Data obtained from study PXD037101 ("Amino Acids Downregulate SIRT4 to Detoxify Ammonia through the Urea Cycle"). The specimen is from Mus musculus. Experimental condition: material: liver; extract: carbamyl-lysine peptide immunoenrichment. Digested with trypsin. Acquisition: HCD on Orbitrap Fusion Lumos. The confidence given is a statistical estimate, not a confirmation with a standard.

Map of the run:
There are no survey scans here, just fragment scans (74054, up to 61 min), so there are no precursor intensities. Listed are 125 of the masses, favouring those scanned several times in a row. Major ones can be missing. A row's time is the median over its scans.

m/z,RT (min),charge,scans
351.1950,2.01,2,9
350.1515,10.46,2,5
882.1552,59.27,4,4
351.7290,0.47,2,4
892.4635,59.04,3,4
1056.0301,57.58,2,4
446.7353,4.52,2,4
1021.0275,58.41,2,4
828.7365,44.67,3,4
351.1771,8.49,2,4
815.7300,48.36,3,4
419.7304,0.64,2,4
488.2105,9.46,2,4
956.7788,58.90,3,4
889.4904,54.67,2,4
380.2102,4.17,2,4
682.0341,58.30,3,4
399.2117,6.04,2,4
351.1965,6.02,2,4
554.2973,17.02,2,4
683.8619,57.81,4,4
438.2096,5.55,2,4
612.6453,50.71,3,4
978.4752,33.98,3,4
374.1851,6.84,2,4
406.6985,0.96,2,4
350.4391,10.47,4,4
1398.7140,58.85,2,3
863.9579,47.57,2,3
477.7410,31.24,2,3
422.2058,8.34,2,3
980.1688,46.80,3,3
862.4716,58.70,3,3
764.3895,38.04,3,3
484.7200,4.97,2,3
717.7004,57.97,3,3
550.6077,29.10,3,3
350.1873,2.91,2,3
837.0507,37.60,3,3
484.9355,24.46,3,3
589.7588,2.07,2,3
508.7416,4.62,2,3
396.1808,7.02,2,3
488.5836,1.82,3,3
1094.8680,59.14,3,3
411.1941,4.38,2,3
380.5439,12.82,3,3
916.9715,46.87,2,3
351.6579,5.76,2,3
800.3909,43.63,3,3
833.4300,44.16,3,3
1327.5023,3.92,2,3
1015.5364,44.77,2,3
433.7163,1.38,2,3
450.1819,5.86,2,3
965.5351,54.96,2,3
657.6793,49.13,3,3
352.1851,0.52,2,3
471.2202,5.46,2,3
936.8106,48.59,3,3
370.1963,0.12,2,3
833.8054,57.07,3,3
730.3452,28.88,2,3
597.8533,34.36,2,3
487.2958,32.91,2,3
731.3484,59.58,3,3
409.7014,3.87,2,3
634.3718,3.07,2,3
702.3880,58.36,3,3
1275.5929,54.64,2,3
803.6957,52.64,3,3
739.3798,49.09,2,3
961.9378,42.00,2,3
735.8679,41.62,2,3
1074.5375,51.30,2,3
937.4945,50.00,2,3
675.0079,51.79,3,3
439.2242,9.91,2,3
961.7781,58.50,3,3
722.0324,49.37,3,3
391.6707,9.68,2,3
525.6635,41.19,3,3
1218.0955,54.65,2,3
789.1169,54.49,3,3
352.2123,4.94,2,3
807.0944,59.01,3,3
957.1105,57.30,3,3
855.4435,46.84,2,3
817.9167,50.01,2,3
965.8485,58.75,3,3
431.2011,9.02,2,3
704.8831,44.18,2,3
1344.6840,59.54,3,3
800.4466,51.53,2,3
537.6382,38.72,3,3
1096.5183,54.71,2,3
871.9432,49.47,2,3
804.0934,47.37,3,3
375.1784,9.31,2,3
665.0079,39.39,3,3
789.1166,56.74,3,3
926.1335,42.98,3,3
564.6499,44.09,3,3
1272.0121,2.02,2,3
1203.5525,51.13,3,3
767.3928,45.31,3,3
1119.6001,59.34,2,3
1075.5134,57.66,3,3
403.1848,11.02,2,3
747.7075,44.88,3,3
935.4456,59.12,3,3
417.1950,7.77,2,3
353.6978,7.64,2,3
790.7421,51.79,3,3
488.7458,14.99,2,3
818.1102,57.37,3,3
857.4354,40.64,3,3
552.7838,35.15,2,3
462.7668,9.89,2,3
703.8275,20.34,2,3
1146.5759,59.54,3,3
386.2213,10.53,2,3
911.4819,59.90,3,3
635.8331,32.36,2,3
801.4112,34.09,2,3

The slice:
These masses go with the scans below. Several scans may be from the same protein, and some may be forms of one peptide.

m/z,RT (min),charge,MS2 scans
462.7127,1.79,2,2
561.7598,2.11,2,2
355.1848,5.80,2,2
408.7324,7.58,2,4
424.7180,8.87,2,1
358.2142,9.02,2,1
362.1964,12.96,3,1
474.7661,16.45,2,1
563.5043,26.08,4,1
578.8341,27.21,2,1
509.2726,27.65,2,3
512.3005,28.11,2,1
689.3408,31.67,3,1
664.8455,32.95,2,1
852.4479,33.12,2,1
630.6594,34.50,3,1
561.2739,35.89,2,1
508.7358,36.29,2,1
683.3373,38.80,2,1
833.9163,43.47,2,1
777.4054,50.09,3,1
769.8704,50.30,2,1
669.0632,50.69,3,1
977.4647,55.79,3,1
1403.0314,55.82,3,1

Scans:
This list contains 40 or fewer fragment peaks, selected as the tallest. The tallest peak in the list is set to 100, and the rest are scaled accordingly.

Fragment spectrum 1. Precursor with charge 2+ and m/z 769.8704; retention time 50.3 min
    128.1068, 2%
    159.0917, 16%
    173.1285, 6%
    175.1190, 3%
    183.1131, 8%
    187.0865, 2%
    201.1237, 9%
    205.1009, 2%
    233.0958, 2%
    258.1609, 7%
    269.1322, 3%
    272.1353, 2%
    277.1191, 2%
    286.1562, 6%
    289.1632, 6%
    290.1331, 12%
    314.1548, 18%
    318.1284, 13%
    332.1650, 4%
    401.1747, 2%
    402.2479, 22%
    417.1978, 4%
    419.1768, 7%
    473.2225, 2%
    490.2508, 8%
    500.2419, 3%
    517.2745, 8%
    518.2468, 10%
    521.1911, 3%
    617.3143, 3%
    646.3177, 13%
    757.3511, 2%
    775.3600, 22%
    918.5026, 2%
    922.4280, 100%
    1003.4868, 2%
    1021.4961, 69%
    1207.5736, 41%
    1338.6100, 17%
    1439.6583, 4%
ID: VTMWVFEEDIGGR, firm
Source protein: Glycerol-3-phosphate dehydrogenase [NAD(+)], cytoplasmic (Gpd1, P13707)
Annotated peaks:
159.0917: W immonium
173.1285: a_2
175.1190: y_1
183.1131: b_2-H2O
201.1237: b_2
205.1009: int(TM-CO)
233.0958: int(TM)
258.1609: int(WV-CO)
272.1353: y_3-NH3
277.1191: int(FE)
286.1562: int(WV)
289.1632: y_3
290.1331: int(MW-CO)
314.1548: b_3-H2O
318.1284: int(MW)
332.1650: b_3
402.2479: y_4
417.1978: int(MWV)
419.1768: int(TMW)
490.2508: a_4
517.2745: y_5
518.2468: b_4
521.1911: int(FEED)
617.3143: b_5
646.3177: y_6
757.3511: y_7-H2O
775.3600: y_7
922.4280: y_8
1003.4868: y_9-H2O
1021.4961: y_9
1207.5736: y_10
1338.6100: y_11
1439.6583: y_12

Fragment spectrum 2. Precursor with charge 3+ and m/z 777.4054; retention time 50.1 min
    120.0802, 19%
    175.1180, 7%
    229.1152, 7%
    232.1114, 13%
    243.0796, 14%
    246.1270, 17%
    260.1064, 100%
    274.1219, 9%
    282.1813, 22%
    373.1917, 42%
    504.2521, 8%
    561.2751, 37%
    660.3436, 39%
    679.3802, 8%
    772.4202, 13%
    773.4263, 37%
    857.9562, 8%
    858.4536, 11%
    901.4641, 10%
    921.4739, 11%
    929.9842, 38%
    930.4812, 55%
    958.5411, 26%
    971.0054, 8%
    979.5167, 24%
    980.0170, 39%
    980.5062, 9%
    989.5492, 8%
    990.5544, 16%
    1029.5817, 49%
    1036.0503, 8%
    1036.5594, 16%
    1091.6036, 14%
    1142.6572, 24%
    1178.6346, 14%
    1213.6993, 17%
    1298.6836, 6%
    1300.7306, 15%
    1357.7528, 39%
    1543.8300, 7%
ID: VC(cam)IVGSGNWGSAIAK(cam)IVGSNAGR, good
Source protein: Glycerol-3-phosphate dehydrogenase [NAD(+)], cytoplasmic (Gpd1, P13707)
Annotated peaks:
175.1180: y_1
232.1114: a_2
246.1270: int(C(cam)I-CO)
260.1064: b_2
274.1219: int(C(cam)I)
373.1917: b_3
504.2521: y_5
561.2751: y_6
660.3436: y_7
679.3802: y_14²⁺
772.4202: y_15²⁺
773.4263: y_8
857.9562: y_17²⁺
858.4536: y_17²⁺ iso1
901.4641: y_18²⁺
921.4739: y_19-NH3²⁺
929.9842: y_19²⁺
930.4812: y_19²⁺ iso1
958.5411: y_9
971.0054: y_20-NH3²⁺
979.5167: y_20²⁺
980.0170: y_20²⁺ iso1
1029.5817: y_10
1036.0503: y_21²⁺
1036.5594: y_21²⁺ iso1
1142.6572: y_11
1213.6993: y_12
1300.7306: y_13
1357.7528: y_14
1543.8300: y_15

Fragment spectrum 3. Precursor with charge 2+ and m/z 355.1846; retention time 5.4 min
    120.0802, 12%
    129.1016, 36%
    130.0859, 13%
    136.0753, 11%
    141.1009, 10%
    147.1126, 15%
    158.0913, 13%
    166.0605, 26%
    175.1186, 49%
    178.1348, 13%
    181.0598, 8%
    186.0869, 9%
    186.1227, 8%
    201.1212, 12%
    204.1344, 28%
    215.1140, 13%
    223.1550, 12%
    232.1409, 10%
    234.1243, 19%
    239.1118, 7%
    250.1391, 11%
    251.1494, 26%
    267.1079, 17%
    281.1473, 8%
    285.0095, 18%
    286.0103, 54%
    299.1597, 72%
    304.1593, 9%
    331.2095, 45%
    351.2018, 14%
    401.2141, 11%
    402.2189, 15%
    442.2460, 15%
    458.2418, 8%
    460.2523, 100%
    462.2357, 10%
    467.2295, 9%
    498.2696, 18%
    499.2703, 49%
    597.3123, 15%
ID: unidentified

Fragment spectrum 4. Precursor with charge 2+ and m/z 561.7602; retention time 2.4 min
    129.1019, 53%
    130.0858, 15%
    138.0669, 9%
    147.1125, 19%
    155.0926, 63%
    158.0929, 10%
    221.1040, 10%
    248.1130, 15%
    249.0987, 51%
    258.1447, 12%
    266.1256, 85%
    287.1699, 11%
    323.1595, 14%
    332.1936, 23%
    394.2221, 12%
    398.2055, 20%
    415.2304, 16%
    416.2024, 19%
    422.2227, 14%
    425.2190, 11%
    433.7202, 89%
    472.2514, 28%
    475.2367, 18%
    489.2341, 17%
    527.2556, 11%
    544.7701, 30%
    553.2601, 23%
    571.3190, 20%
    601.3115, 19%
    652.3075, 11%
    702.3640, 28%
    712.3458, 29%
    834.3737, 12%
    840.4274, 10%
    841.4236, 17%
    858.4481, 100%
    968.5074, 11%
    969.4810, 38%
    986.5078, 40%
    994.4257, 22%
ID: KC(cam)LEDENSK, good
Source protein: Desmoplakin (Dsp, E9Q557)
Annotated peaks:
129.1019: y_1-H2O
130.0858: y_1-NH3
147.1125: y_1
834.3737: y_7
994.4257: y_8

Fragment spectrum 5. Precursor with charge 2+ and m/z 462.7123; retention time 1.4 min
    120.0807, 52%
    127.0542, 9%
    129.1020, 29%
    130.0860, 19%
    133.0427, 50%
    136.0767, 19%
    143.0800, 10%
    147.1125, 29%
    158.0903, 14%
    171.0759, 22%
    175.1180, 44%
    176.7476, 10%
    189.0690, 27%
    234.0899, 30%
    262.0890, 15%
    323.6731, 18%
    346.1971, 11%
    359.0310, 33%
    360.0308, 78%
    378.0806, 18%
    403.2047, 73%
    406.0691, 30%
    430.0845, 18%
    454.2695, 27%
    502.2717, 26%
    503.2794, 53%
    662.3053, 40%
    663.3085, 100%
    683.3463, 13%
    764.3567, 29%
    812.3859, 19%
ID: no peptide assigned

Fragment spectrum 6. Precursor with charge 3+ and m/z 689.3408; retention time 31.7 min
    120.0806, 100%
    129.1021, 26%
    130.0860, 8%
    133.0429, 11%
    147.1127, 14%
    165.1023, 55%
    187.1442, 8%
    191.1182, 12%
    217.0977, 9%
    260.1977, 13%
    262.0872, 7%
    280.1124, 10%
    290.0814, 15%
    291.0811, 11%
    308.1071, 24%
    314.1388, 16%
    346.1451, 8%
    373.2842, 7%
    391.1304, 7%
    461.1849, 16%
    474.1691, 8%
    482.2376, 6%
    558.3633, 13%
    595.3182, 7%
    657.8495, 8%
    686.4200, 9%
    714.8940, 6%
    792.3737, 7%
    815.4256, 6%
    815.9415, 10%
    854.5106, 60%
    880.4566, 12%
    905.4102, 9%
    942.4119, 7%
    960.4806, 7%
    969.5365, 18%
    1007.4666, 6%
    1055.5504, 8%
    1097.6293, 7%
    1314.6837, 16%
ID: FC(cam)ETTIGC(cam)KDPAQGQLLK, firm
Source protein: Glycerol-3-phosphate dehydrogenase [NAD(+)], cytoplasmic (Gpd1, P13707)
Annotated peaks:
120.0806: F immonium
129.1021: y_1-H2O
130.0860: y_1-NH3
133.0429: C(cam) immonium
147.1127: y_1
187.1442: y_3²⁺
260.1977: y_2
262.0872: int(C(cam)E-CO)
280.1124: a_2
290.0814: int(C(cam)E)
308.1071: b_2
373.2842: y_3
391.1304: int(C(cam)ET)
461.1849: int(GC(cam)KD)
482.2376: int(PAQGQ)
558.3633: y_5
595.3182: int(PAQGQL)
657.8495: y_12²⁺
686.4200: y_6
815.4256: y_15²⁺
854.5106: y_8
969.5365: y_9
1097.6293: y_10
1314.6837: y_12

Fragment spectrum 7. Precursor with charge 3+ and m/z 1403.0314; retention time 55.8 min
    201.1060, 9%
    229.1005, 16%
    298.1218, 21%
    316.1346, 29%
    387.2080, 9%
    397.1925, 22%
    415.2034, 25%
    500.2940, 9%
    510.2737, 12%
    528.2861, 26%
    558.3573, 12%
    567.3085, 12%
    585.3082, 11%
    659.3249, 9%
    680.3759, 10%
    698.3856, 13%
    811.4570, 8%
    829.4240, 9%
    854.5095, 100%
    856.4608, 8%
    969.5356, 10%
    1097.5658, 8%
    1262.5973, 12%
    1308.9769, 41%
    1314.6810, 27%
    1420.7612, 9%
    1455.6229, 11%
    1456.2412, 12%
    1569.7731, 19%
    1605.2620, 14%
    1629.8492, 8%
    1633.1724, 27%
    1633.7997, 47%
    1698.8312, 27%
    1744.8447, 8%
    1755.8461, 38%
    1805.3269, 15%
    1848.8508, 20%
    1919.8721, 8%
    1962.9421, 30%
Against scan 6, the neutral mass is about 2141.07 Da heavier. Shared peaks include that scan's y_5, y_8, y_9 and y_12.
ID: LGIPMSVLMGAN(deam)IASEVAEEKFC(cam)ETTIGC(cam)KDPAQGQLLK, tentative
Source protein: Glycerol-3-phosphate dehydrogenase [NAD(+)], cytoplasmic (Gpd1, P13707), if the peptide is right
Annotated peaks:
298.1218: int(PMS-H2O)
316.1346: int(PMS)
415.2034: int(PMSV)
528.2861: int(PMSVL)
558.3573: y_5
659.3249: int(PMSVLM)
680.3759: b_7-H2O
698.3856: b_7
854.5095: y_8
969.5356: y_9
1097.5658: y_19²⁺
1314.6810: y_12
1629.8492: y_15
1698.8312: y_31²⁺

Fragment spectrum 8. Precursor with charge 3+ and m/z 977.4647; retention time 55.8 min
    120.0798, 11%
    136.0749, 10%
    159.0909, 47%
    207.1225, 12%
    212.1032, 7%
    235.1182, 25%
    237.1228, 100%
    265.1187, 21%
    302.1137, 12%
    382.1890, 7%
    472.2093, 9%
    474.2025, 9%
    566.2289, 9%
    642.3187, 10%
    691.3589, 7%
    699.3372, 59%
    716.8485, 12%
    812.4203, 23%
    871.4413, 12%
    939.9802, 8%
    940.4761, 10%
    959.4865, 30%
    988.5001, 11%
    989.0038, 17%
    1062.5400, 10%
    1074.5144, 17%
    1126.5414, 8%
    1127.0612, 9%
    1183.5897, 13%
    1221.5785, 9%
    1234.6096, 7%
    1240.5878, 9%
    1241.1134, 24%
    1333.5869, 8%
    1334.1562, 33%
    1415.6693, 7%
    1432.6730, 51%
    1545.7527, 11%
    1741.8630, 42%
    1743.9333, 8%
ID: TYWDLEFPHPVLPNFDFIGGLHC(cam)R, good
Source protein: UDP-glucuronosyltransferase (Ugt2b34, Q8K154)
Annotated peaks:
120.0798: F immonium
136.0749: Y immonium
159.0909: W immonium
207.1225: int(PH-CO)
212.1032: int(PN)
235.1182: int(PH)
237.1228: a_2
265.1187: b_2
302.1137: int(WD)
382.1890: int(FPH)
472.2093: y_3
566.2289: b_4
642.3187: y_5
699.3372: y_6
716.8485: y_12²⁺
812.4203: y_7
871.4413: y_15²⁺
939.9802: y_16²⁺
940.4761: y_16²⁺ iso1
959.4865: y_8
988.5001: y_17²⁺
989.0038: y_17²⁺ iso1
1074.5144: y_9
1126.5414: y_19²⁺
1221.5785: y_10
1415.6693: y_12-NH3
1432.6730: y_12
1545.7527: y_13
1741.8630: y_15

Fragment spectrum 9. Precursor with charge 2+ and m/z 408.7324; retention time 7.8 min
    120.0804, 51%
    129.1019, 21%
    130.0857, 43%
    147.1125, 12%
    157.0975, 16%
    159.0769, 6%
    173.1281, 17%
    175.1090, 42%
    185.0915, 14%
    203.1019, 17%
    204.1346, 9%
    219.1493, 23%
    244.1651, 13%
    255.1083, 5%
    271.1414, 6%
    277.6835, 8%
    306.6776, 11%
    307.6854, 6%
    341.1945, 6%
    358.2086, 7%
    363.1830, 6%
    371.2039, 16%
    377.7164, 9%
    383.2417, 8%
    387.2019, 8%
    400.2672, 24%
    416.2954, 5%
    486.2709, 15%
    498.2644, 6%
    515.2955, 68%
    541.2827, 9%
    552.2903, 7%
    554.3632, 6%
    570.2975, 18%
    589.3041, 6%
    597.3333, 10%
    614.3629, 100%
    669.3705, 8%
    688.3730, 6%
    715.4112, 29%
ID: TTVDRPK, firm
Source protein: Sorbin and SH3 domain-containing protein 2 (Sorbs2, Q3UTJ2)
Annotated peaks:
129.1019: y_1-H2O
130.0857: y_1-NH3
147.1125: y_1
175.1090: a_2
185.0915: b_2-H2O
203.1019: b_2
244.1651: y_2
307.6854: y_5²⁺
358.2086: y_6²⁺
371.2039: int(VDR)
383.2417: y_3-NH3
400.2672: y_3
498.2644: y_4-NH3
515.2955: y_4
597.3333: y_5-NH3
614.3629: y_5
715.4112: y_6

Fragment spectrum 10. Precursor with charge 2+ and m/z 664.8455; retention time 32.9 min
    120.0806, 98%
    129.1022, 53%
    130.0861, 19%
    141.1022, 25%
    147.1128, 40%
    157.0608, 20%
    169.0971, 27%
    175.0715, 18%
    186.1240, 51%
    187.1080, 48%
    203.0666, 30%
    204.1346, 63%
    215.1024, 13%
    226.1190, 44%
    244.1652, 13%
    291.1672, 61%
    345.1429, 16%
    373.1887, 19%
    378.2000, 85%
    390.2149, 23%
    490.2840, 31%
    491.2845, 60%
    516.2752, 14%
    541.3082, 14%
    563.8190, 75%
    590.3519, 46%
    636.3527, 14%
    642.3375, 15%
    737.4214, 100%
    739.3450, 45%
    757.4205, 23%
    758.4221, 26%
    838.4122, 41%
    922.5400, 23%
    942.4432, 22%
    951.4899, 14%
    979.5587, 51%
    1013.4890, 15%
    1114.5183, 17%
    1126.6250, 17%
ID: SDFGK(cam)FVLSSGK, good
Source protein: Calreticulin (Calr, P14211)
Annotated peaks:
120.0806: F immonium
129.1022: y_1-H2O
130.0861: y_1-NH3
147.1128: y_1
175.0715: a_2
186.1240: y_2-H2O
187.1080: y_2-NH3
203.0666: b_2
204.1346: y_2
291.1672: y_3
378.2000: y_4
390.2149: int(FGK(cam))
490.2840: y_9²⁺
491.2845: y_5
563.8190: y_10²⁺
590.3519: y_6
737.4214: y_7
739.3450: b_6
838.4122: b_7
922.5400: y_8
951.4899: b_8
979.5587: y_9
1126.6250: y_10

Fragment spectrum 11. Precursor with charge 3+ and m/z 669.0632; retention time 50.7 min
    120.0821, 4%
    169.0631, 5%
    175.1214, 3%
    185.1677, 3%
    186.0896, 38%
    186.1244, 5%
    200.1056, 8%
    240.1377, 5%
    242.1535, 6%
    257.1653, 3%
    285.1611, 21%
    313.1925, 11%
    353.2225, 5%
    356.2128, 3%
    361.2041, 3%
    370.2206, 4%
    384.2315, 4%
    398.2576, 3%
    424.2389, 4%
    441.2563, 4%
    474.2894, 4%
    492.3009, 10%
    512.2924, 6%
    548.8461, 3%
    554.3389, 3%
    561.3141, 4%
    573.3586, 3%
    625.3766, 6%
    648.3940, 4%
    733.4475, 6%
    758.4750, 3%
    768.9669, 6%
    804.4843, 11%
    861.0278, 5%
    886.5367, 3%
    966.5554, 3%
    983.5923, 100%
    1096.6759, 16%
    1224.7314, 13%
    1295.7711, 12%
ID: ANVIAAGLAQIPQK(cam)VLWR, good
Source protein: UDP-glucuronosyltransferase (Ugt2b34, Q8K154)
Annotated peaks:
169.0631: b_2-NH3
175.1214: y_1
186.0896: b_2
200.1056: int(AQ)
242.1535: int(QI)
257.1653: a_3
285.1611: b_3
313.1925: int(LAQ)
361.2041: y_2
474.2894: y_3
492.3009: y_7²⁺
548.8461: y_8²⁺
573.3586: y_4
648.3940: y_10²⁺
733.4475: y_12²⁺
758.4750: y_5
768.9669: y_13²⁺
804.4843: y_14²⁺
861.0278: y_15²⁺
886.5367: y_6
966.5554: y_7-NH3
983.5923: y_7
1096.6759: y_8
1224.7314: y_9
1295.7711: y_10

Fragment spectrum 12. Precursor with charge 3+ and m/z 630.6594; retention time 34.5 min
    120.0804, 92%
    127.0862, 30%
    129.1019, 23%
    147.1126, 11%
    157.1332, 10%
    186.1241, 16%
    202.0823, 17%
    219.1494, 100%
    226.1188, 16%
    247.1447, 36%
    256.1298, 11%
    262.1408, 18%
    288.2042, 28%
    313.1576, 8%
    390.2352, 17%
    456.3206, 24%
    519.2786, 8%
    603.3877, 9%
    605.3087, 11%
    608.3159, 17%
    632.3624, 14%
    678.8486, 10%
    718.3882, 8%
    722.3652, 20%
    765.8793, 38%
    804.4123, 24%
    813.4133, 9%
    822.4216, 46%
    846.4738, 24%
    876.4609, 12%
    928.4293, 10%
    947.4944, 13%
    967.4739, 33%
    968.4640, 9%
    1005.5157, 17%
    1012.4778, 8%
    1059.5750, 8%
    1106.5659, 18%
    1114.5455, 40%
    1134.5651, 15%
ID: FVLSSGK(cam)FYGDLEKDK, fair
Source protein: Calreticulin (Calr, P14211), if the peptide is right
Annotated peaks:
120.0804: F immonium
129.1019: y_1-H2O
147.1126: y_1
219.1494: a_2
247.1447: b_2
262.1408: y_2
390.2352: y_3
519.2786: y_4
632.3624: y_5
678.8486: y_11²⁺
722.3652: y_12²⁺
765.8793: y_13²⁺
804.4123: y_7
813.4133: y_14-H2O²⁺
822.4216: y_14²⁺
967.4739: y_8
1114.5455: y_9

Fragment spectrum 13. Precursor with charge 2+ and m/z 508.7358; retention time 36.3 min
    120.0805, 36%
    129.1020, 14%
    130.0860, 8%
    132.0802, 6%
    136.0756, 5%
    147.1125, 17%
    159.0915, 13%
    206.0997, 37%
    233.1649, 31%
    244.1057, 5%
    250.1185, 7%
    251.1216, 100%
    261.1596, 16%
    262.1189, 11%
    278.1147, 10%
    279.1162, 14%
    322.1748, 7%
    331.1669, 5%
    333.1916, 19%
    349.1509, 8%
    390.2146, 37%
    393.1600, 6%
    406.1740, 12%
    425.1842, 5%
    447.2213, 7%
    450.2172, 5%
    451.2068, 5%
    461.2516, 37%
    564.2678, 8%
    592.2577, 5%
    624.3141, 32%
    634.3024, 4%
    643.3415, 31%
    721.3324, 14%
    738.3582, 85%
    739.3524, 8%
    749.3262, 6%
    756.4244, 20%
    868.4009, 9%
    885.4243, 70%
ID: MFNYAGWK, firm
Source protein: Ceramide synthase 2 (Cers2, Q924Z4)
Annotated peaks:
120.0805: F immonium
129.1020: y_1-H2O
130.0860: y_1-NH3
136.0756: Y immonium
147.1125: y_1
159.0915: W immonium
244.1057: int(GW)
250.1185: int(NY-CO)
251.1216: a_2
262.1189: int(FN)
278.1147: int(NY)
279.1162: b_2
333.1916: y_2
349.1509: int(NYA)
390.2146: y_3
393.1600: b_3
406.1740: int(NYAG)
425.1842: int(FNY)
461.2516: y_4
624.3141: y_5
721.3324: y_6-NH3
738.3582: y_6
868.4009: y_7-NH3
885.4243: y_7

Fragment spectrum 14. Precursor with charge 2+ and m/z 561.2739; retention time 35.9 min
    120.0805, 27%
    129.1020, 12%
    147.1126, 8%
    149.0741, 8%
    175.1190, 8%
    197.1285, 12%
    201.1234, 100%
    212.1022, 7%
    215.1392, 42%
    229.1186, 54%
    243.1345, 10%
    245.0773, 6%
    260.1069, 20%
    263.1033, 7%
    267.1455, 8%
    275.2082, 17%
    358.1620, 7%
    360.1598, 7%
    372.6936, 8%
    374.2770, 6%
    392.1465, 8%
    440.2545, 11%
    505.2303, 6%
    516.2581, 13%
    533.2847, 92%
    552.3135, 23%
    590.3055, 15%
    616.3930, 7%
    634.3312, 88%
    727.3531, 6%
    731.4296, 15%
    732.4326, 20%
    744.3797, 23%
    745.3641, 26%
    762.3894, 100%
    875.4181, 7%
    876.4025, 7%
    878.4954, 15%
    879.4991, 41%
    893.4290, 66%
ID: DLMQTPNFR, firm
Source protein: Glycerol-3-phosphate dehydrogenase [NAD(+)], cytoplasmic (Gpd1, P13707)
Annotated peaks:
120.0805: F immonium
175.1190: y_1
201.1234: a_2
212.1022: int(PN)
229.1186: b_2
260.1069: int(MQ)
267.1455: y_4²⁺
360.1598: b_3
372.6936: y_6-H2O²⁺
516.2581: y_4-NH3
533.2847: y_4
634.3312: y_5
744.3797: y_6-H2O
745.3641: y_6-NH3
762.3894: y_6
875.4181: y_7-H2O
876.4025: y_7-NH3
893.4290: y_7

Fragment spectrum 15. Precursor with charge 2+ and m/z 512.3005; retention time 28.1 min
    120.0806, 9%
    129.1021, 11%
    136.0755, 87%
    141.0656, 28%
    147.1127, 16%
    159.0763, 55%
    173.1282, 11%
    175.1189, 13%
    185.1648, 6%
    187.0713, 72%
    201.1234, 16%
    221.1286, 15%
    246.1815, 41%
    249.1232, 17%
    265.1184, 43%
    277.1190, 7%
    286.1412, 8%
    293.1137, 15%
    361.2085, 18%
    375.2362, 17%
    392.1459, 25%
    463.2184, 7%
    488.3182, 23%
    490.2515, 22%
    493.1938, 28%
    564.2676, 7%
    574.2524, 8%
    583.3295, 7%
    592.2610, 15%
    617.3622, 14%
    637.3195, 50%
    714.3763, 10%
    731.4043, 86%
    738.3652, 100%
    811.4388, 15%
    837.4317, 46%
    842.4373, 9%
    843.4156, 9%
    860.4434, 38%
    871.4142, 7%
ID: VLDIISHAR, good
Source protein: Large ribosomal subunit protein mL37 (Mrpl37, Q921S7)
Annotated peaks:
175.1189: y_1
185.1648: a_2
583.3295: y_5
811.4388: y_7

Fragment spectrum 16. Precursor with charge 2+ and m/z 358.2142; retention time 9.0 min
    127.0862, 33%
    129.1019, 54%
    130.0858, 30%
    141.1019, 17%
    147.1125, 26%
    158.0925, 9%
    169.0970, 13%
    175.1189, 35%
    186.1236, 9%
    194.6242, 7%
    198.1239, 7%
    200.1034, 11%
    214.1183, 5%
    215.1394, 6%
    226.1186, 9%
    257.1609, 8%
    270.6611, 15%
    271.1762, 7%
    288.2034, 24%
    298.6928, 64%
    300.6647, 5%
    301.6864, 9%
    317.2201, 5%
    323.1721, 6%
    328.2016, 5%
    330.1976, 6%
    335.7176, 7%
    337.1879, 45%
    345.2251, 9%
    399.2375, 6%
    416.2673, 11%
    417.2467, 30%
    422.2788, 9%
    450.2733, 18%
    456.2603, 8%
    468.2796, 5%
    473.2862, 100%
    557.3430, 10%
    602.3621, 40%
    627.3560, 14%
ID: AK(carb)GAAVR, fair; or (carb)-AKGAAVR, speculative
Source protein: UDP-glucuronosyltransferase (Ugt2b34, Q8K154)
Annotated peaks for the first candidate:
158.0925: y_1-NH3
175.1189: y_1
200.1034: int(GAA)
226.1186: b_2-NH3
257.1609: y_2-NH3
328.2016: y_3-NH3
345.2251: y_3
399.2375: y_4-NH3
416.2673: y_4
456.2603: y_5-NH3
473.2862: y_5
627.3560: y_6-NH3

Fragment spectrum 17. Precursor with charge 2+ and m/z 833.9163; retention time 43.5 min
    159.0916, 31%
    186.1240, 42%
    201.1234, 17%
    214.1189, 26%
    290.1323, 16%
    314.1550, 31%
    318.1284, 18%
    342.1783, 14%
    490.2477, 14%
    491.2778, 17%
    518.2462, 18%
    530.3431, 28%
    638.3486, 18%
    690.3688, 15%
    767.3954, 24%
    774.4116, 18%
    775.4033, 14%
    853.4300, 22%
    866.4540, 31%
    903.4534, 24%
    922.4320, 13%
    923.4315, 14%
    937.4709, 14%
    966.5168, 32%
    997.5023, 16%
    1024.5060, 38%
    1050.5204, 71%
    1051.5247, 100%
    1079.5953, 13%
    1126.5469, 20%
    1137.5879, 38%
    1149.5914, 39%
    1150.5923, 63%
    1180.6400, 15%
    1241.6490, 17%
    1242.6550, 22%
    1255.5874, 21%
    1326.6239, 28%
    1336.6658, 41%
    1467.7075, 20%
Compared with scan 1, this peptide measures about 128.09 Da heavier. The peaks in common include that scan's b_2 and b_4. Shifted by that mass: scan 1's y_4 to 530.3431 (y_5 here), y_6 to 774.4116 (y_7 here), y_7 to 903.4534 (y_8 here), y_8 to 1050.5204 (y_9 here), y_9 to 1149.5914 (y_10 here).
ID: VTMWVFEEDIGGRK, good
Source protein: Glycerol-3-phosphate dehydrogenase [NAD(+)], cytoplasmic (Gpd1, P13707)
Annotated peaks:
159.0916: W immonium
201.1234: b_2
314.1550: b_3-H2O
490.2477: a_4
518.2462: b_4
530.3431: y_5
774.4116: y_7
903.4534: y_8
1050.5204: y_9
1149.5914: y_10
Likely co-fragmented peptide: NVQAEEMVEFSSGLK/2 at m/z 834.40, with b_2 214.1189, b_3 342.1783, y_6 638.3486, y_7 767.3954, y_9 997.5023, y_10 1126.5469, y_11 1255.5874, y_12 1326.6239

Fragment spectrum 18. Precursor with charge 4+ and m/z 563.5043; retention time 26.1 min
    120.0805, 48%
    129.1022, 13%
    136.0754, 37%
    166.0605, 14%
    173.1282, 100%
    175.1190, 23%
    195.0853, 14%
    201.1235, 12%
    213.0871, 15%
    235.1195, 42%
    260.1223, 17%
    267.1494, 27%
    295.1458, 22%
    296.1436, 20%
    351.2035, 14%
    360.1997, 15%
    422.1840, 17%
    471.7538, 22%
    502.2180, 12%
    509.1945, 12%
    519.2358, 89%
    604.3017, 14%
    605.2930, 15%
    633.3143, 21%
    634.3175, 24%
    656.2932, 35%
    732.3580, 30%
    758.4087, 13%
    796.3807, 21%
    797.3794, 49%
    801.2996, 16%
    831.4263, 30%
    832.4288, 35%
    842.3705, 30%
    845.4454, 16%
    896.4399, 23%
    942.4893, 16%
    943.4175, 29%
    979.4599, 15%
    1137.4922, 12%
ID: SIPHNC(cam)YEIGHTWHPSC(cam)R, good
Source protein: Transmembrane protein 135 (Tmem135, Q9CYV5)
Annotated peaks:
136.0754: Y immonium
173.1282: a_2
175.1190: y_1
201.1235: b_2
260.1223: y_4²⁺
422.1840: y_3
509.1945: int(PHNC(cam))
519.2358: y_4
656.2932: y_5
801.2996: int(PHNC(cam)YE)
842.3705: y_6
943.4175: y_7
1137.4922: y_9

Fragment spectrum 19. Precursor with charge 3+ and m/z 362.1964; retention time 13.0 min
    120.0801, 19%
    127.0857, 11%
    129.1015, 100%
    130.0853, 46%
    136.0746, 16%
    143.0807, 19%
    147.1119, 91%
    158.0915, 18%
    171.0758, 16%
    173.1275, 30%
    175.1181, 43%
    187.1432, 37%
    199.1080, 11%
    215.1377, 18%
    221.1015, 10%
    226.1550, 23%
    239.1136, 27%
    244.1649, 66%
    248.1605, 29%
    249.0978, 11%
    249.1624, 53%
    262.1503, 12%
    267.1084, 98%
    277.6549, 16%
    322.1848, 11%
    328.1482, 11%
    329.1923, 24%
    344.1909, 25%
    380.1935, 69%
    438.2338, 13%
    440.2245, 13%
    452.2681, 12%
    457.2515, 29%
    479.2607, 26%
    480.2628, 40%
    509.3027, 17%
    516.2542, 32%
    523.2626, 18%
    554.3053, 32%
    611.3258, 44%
ID: KPETLGSNT(-h2o)R, speculative; or KPETLGS(-h2o)NTR, speculative
Source protein: UDP-glucuronosyltransferase (Ugt2b34, Q8K154), if the peptide is right
Annotated peaks for the first candidate:
158.0915: y_1-NH3
175.1181: y_1
226.1550: b_2
438.2338: b_4-H2O
516.2542: y_5
611.3258: y_6-H2O

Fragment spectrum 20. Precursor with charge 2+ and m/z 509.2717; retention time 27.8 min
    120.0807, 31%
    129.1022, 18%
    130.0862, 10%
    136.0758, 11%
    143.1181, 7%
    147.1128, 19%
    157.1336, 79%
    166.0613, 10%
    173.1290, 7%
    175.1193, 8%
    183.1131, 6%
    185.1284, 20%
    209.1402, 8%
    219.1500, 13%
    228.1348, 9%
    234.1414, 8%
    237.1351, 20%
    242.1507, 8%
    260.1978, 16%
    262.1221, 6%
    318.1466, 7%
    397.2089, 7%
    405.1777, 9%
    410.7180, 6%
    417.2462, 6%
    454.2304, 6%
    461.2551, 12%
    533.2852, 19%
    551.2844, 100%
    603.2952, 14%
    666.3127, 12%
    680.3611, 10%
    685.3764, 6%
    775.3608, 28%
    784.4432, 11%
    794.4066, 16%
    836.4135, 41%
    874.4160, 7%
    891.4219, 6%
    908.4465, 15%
ID: (cam)-IGASWGELK, tentative
Source protein: DNA polymerase theta (Polq, Q8CGS6), if the peptide is right
Annotated peaks:
129.1022: y_1-H2O
130.0862: y_1-NH3
143.1181: a_1
147.1128: y_1
228.1348: b_2
260.1978: y_2

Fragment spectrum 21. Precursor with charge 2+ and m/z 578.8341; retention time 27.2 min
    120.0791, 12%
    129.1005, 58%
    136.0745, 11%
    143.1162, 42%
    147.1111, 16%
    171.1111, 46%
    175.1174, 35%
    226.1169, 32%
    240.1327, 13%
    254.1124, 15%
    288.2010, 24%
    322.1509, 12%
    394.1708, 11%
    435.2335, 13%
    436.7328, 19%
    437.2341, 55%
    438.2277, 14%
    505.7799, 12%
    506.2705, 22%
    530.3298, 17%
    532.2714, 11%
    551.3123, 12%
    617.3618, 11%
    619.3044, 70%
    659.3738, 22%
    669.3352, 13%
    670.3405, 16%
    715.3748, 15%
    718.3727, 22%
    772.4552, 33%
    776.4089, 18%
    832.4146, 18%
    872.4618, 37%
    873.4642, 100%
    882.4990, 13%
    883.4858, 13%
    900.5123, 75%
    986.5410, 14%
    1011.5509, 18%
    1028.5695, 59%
ID: KQQLEIELR, good
Source protein: Desmoplakin (Dsp, E9Q557)
Annotated peaks:
175.1174: y_1
240.1327: b_2-NH3
288.2010: y_2
435.2335: b_7²⁺
505.7799: y_8-H2O²⁺
506.2705: y_8-NH3²⁺
530.3298: y_4
659.3738: y_5
772.4552: y_6
882.4990: y_7-H2O
883.4858: y_7-NH3
900.5123: y_7
1011.5509: y_8-NH3
1028.5695: y_8

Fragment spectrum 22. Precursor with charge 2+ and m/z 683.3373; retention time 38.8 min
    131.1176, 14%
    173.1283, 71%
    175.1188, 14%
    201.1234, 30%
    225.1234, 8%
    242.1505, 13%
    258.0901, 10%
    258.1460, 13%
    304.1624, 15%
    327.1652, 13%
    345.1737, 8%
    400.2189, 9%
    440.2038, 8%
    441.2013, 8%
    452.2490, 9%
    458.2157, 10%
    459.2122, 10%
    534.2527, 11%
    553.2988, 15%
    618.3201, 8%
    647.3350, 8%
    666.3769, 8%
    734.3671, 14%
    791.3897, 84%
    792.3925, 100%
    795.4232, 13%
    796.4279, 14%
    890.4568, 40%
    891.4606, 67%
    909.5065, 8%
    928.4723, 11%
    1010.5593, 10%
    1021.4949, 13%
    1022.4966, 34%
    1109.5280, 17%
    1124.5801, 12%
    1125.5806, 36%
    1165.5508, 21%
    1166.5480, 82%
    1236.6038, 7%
ID: SLGSMVGSITEER, firm
Source protein: UDP-glucuronosyltransferase (Ugt2b34, Q8K154)
Annotated peaks:
173.1283: a_2
175.1188: y_1
201.1234: b_2
258.1460: b_3
304.1624: y_2
327.1652: b_4-H2O
345.1737: b_4
534.2527: y_4
647.3350: y_5
734.3671: y_6
791.3897: y_7
890.4568: y_8
1021.4949: y_9
1165.5508: y_11

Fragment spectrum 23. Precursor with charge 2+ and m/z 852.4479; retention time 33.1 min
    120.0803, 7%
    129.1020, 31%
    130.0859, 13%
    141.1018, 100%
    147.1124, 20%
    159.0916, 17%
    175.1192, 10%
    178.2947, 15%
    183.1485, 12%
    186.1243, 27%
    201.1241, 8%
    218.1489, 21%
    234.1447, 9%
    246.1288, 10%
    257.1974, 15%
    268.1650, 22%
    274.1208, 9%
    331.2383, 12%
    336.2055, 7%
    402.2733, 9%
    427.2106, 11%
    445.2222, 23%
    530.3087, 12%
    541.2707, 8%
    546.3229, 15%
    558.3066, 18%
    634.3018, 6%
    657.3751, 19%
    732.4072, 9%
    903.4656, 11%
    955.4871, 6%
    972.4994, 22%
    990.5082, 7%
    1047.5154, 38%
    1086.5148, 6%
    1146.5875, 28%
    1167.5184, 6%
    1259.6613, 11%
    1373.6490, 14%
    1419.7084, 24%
ID: (cam)-KVC(cam)IVGSGNWGSAIAK, tentative; or K(cam)VC(cam)IVGSGNWGSAIAK, tentative
Source protein: Glycerol-3-phosphate dehydrogenase [NAD(+)], cytoplasmic (Gpd1, P13707)
Annotated peaks for the first candidate:
129.1020: y_1-H2O
130.0859: y_1-NH3
147.1124: y_1
159.0916: W immonium
186.1243: b_1
201.1241: y_2-NH3
218.1489: y_2
246.1288: int(C(cam)I-CO)
257.1974: a_2
268.1650: b_2-NH3
274.1208: int(C(cam)I)
331.2383: y_3
402.2733: y_4
427.2106: b_3-H2O
445.2222: b_3
530.3087: a_4
541.2707: b_4-NH3
546.3229: y_6
558.3066: b_4
657.3751: b_5
732.4072: y_7
903.4656: y_9
972.4994: b_9
990.5082: y_10
1047.5154: y_11
1146.5875: y_12
1259.6613: y_13
1373.6490: b_13
1419.7084: y_14

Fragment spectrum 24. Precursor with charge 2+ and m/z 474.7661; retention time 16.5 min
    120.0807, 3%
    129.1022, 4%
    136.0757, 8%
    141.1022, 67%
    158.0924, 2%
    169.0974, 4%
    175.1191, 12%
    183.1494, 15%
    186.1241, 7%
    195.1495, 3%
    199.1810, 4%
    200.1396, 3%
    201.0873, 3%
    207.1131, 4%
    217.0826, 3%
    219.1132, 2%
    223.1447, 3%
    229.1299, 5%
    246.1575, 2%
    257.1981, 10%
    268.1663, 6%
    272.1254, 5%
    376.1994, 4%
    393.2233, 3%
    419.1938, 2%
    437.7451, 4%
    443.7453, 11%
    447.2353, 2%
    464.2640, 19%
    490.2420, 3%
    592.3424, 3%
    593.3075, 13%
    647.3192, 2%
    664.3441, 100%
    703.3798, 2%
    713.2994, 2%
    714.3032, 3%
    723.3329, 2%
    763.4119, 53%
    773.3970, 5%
ID: K(cam)VAEAFAR, fair; or (cam)-KVAEAFAR, speculative
Source protein: Glycerol-3-phosphate dehydrogenase [NAD(+)], cytoplasmic (Gpd1, P13707)
Annotated peaks for the first candidate:
120.0807: F immonium
158.0924: y_1-NH3
175.1191: y_1
201.0873: int(AE)
219.1132: int(AF)
229.1299: y_2-NH3
246.1575: y_2
257.1981: a_2
268.1663: b_2-NH3
272.1254: int(AEA)
376.1994: y_3-NH3
393.2233: y_3
419.1938: int(AEAF)
447.2353: y_4-NH3
464.2640: y_4
593.3075: y_5
647.3192: y_6-NH3
664.3441: y_6
703.3798: b_6
763.4119: y_7

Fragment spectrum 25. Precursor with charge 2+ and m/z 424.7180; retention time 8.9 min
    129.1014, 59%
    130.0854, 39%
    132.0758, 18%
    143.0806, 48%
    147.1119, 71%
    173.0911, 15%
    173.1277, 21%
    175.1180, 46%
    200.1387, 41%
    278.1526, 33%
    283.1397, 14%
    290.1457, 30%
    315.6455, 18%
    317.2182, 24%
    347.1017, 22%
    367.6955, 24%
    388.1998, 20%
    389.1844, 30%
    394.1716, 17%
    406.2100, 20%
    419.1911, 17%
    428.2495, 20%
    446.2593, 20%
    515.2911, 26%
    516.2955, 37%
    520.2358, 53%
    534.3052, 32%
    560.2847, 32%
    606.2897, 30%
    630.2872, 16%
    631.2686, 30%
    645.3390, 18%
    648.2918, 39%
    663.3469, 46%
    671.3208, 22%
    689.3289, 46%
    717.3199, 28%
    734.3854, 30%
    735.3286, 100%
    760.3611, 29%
ID: unidentified

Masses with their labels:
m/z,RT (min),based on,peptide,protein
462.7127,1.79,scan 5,unknown,-
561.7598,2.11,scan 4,KC(cam)LEDENSK,Dsp
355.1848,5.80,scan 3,unknown,-
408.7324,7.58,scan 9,TTVDRPK,Sorbs2
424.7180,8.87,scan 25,unknown,-
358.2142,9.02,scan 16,AK(carb)GAAVR (site uncertain),Ugt2b34
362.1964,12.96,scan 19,KPETLGSNT(-h2o)R (only a guess),"Ugt2b34, if the peptide is right"
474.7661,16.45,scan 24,K(cam)VAEAFAR (site uncertain),Gpd1
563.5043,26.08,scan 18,SIPHNC(cam)YEIGHTWHPSC(cam)R,Tmem135
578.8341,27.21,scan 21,KQQLEIELR,Dsp
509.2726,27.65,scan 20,(cam)-IGASWGELK (only a guess),"Polq, if the peptide is right"
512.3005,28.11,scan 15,VLDIISHAR,Mrpl37
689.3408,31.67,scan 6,FC(cam)ETTIGC(cam)KDPAQGQLLK,Gpd1
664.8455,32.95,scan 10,SDFGK(cam)FVLSSGK,Calr
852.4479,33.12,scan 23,(cam)-KVC(cam)IVGSGNWGSAIAK (site uncertain),Gpd1
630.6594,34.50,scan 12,FVLSSGK(cam)FYGDLEKDK (uncertain),"Calr, if the peptide is right"
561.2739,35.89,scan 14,DLMQTPNFR,Gpd1
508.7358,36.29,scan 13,MFNYAGWK,Cers2
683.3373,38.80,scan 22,SLGSMVGSITEER,Ugt2b34
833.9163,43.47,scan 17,VTMWVFEEDIGGRK,Gpd1
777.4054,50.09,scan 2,VC(cam)IVGSGNWGSAIAK(cam)IVGSNAGR,Gpd1
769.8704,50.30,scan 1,VTMWVFEEDIGGR,Gpd1
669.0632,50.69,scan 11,ANVIAAGLAQIPQK(cam)VLWR,Ugt2b34
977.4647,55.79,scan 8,TYWDLEFPHPVLPNFDFIGGLHC(cam)R,Ugt2b34
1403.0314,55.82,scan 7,LGIPMSVLMGAN(deam)IASEVAEEKFC(cam)ETTIGC(cam)KDPAQGQLLK (uncertain),"Gpd1, if the peptide is right"

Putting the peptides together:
- Scans 1, 2, 6, 14, 17, 23 and 24: 7 peptides of Glycerol-3-phosphate dehydrogenase [NAD(+)], cytoplasmic (Gpd1, P13707). These scans cover residues 5-28, 36-49, 161-187 and 272-279 of its 349 residues. Scan 7 may belong here too.
- Scans 4 and 21: 2 peptides of Desmoplakin (Dsp, E9Q557). These scans cover residues 1456-1464 and 1510-1518 of its 2883 residues.
- Scans 8, 11, 16 and 22: 4 peptides of UDP-glucuronosyltransferase (Ugt2b34, Q8K154). These scans cover residues 263-286, 311-341 and 411-417 of its 532 residues. Scan 19 may belong here too.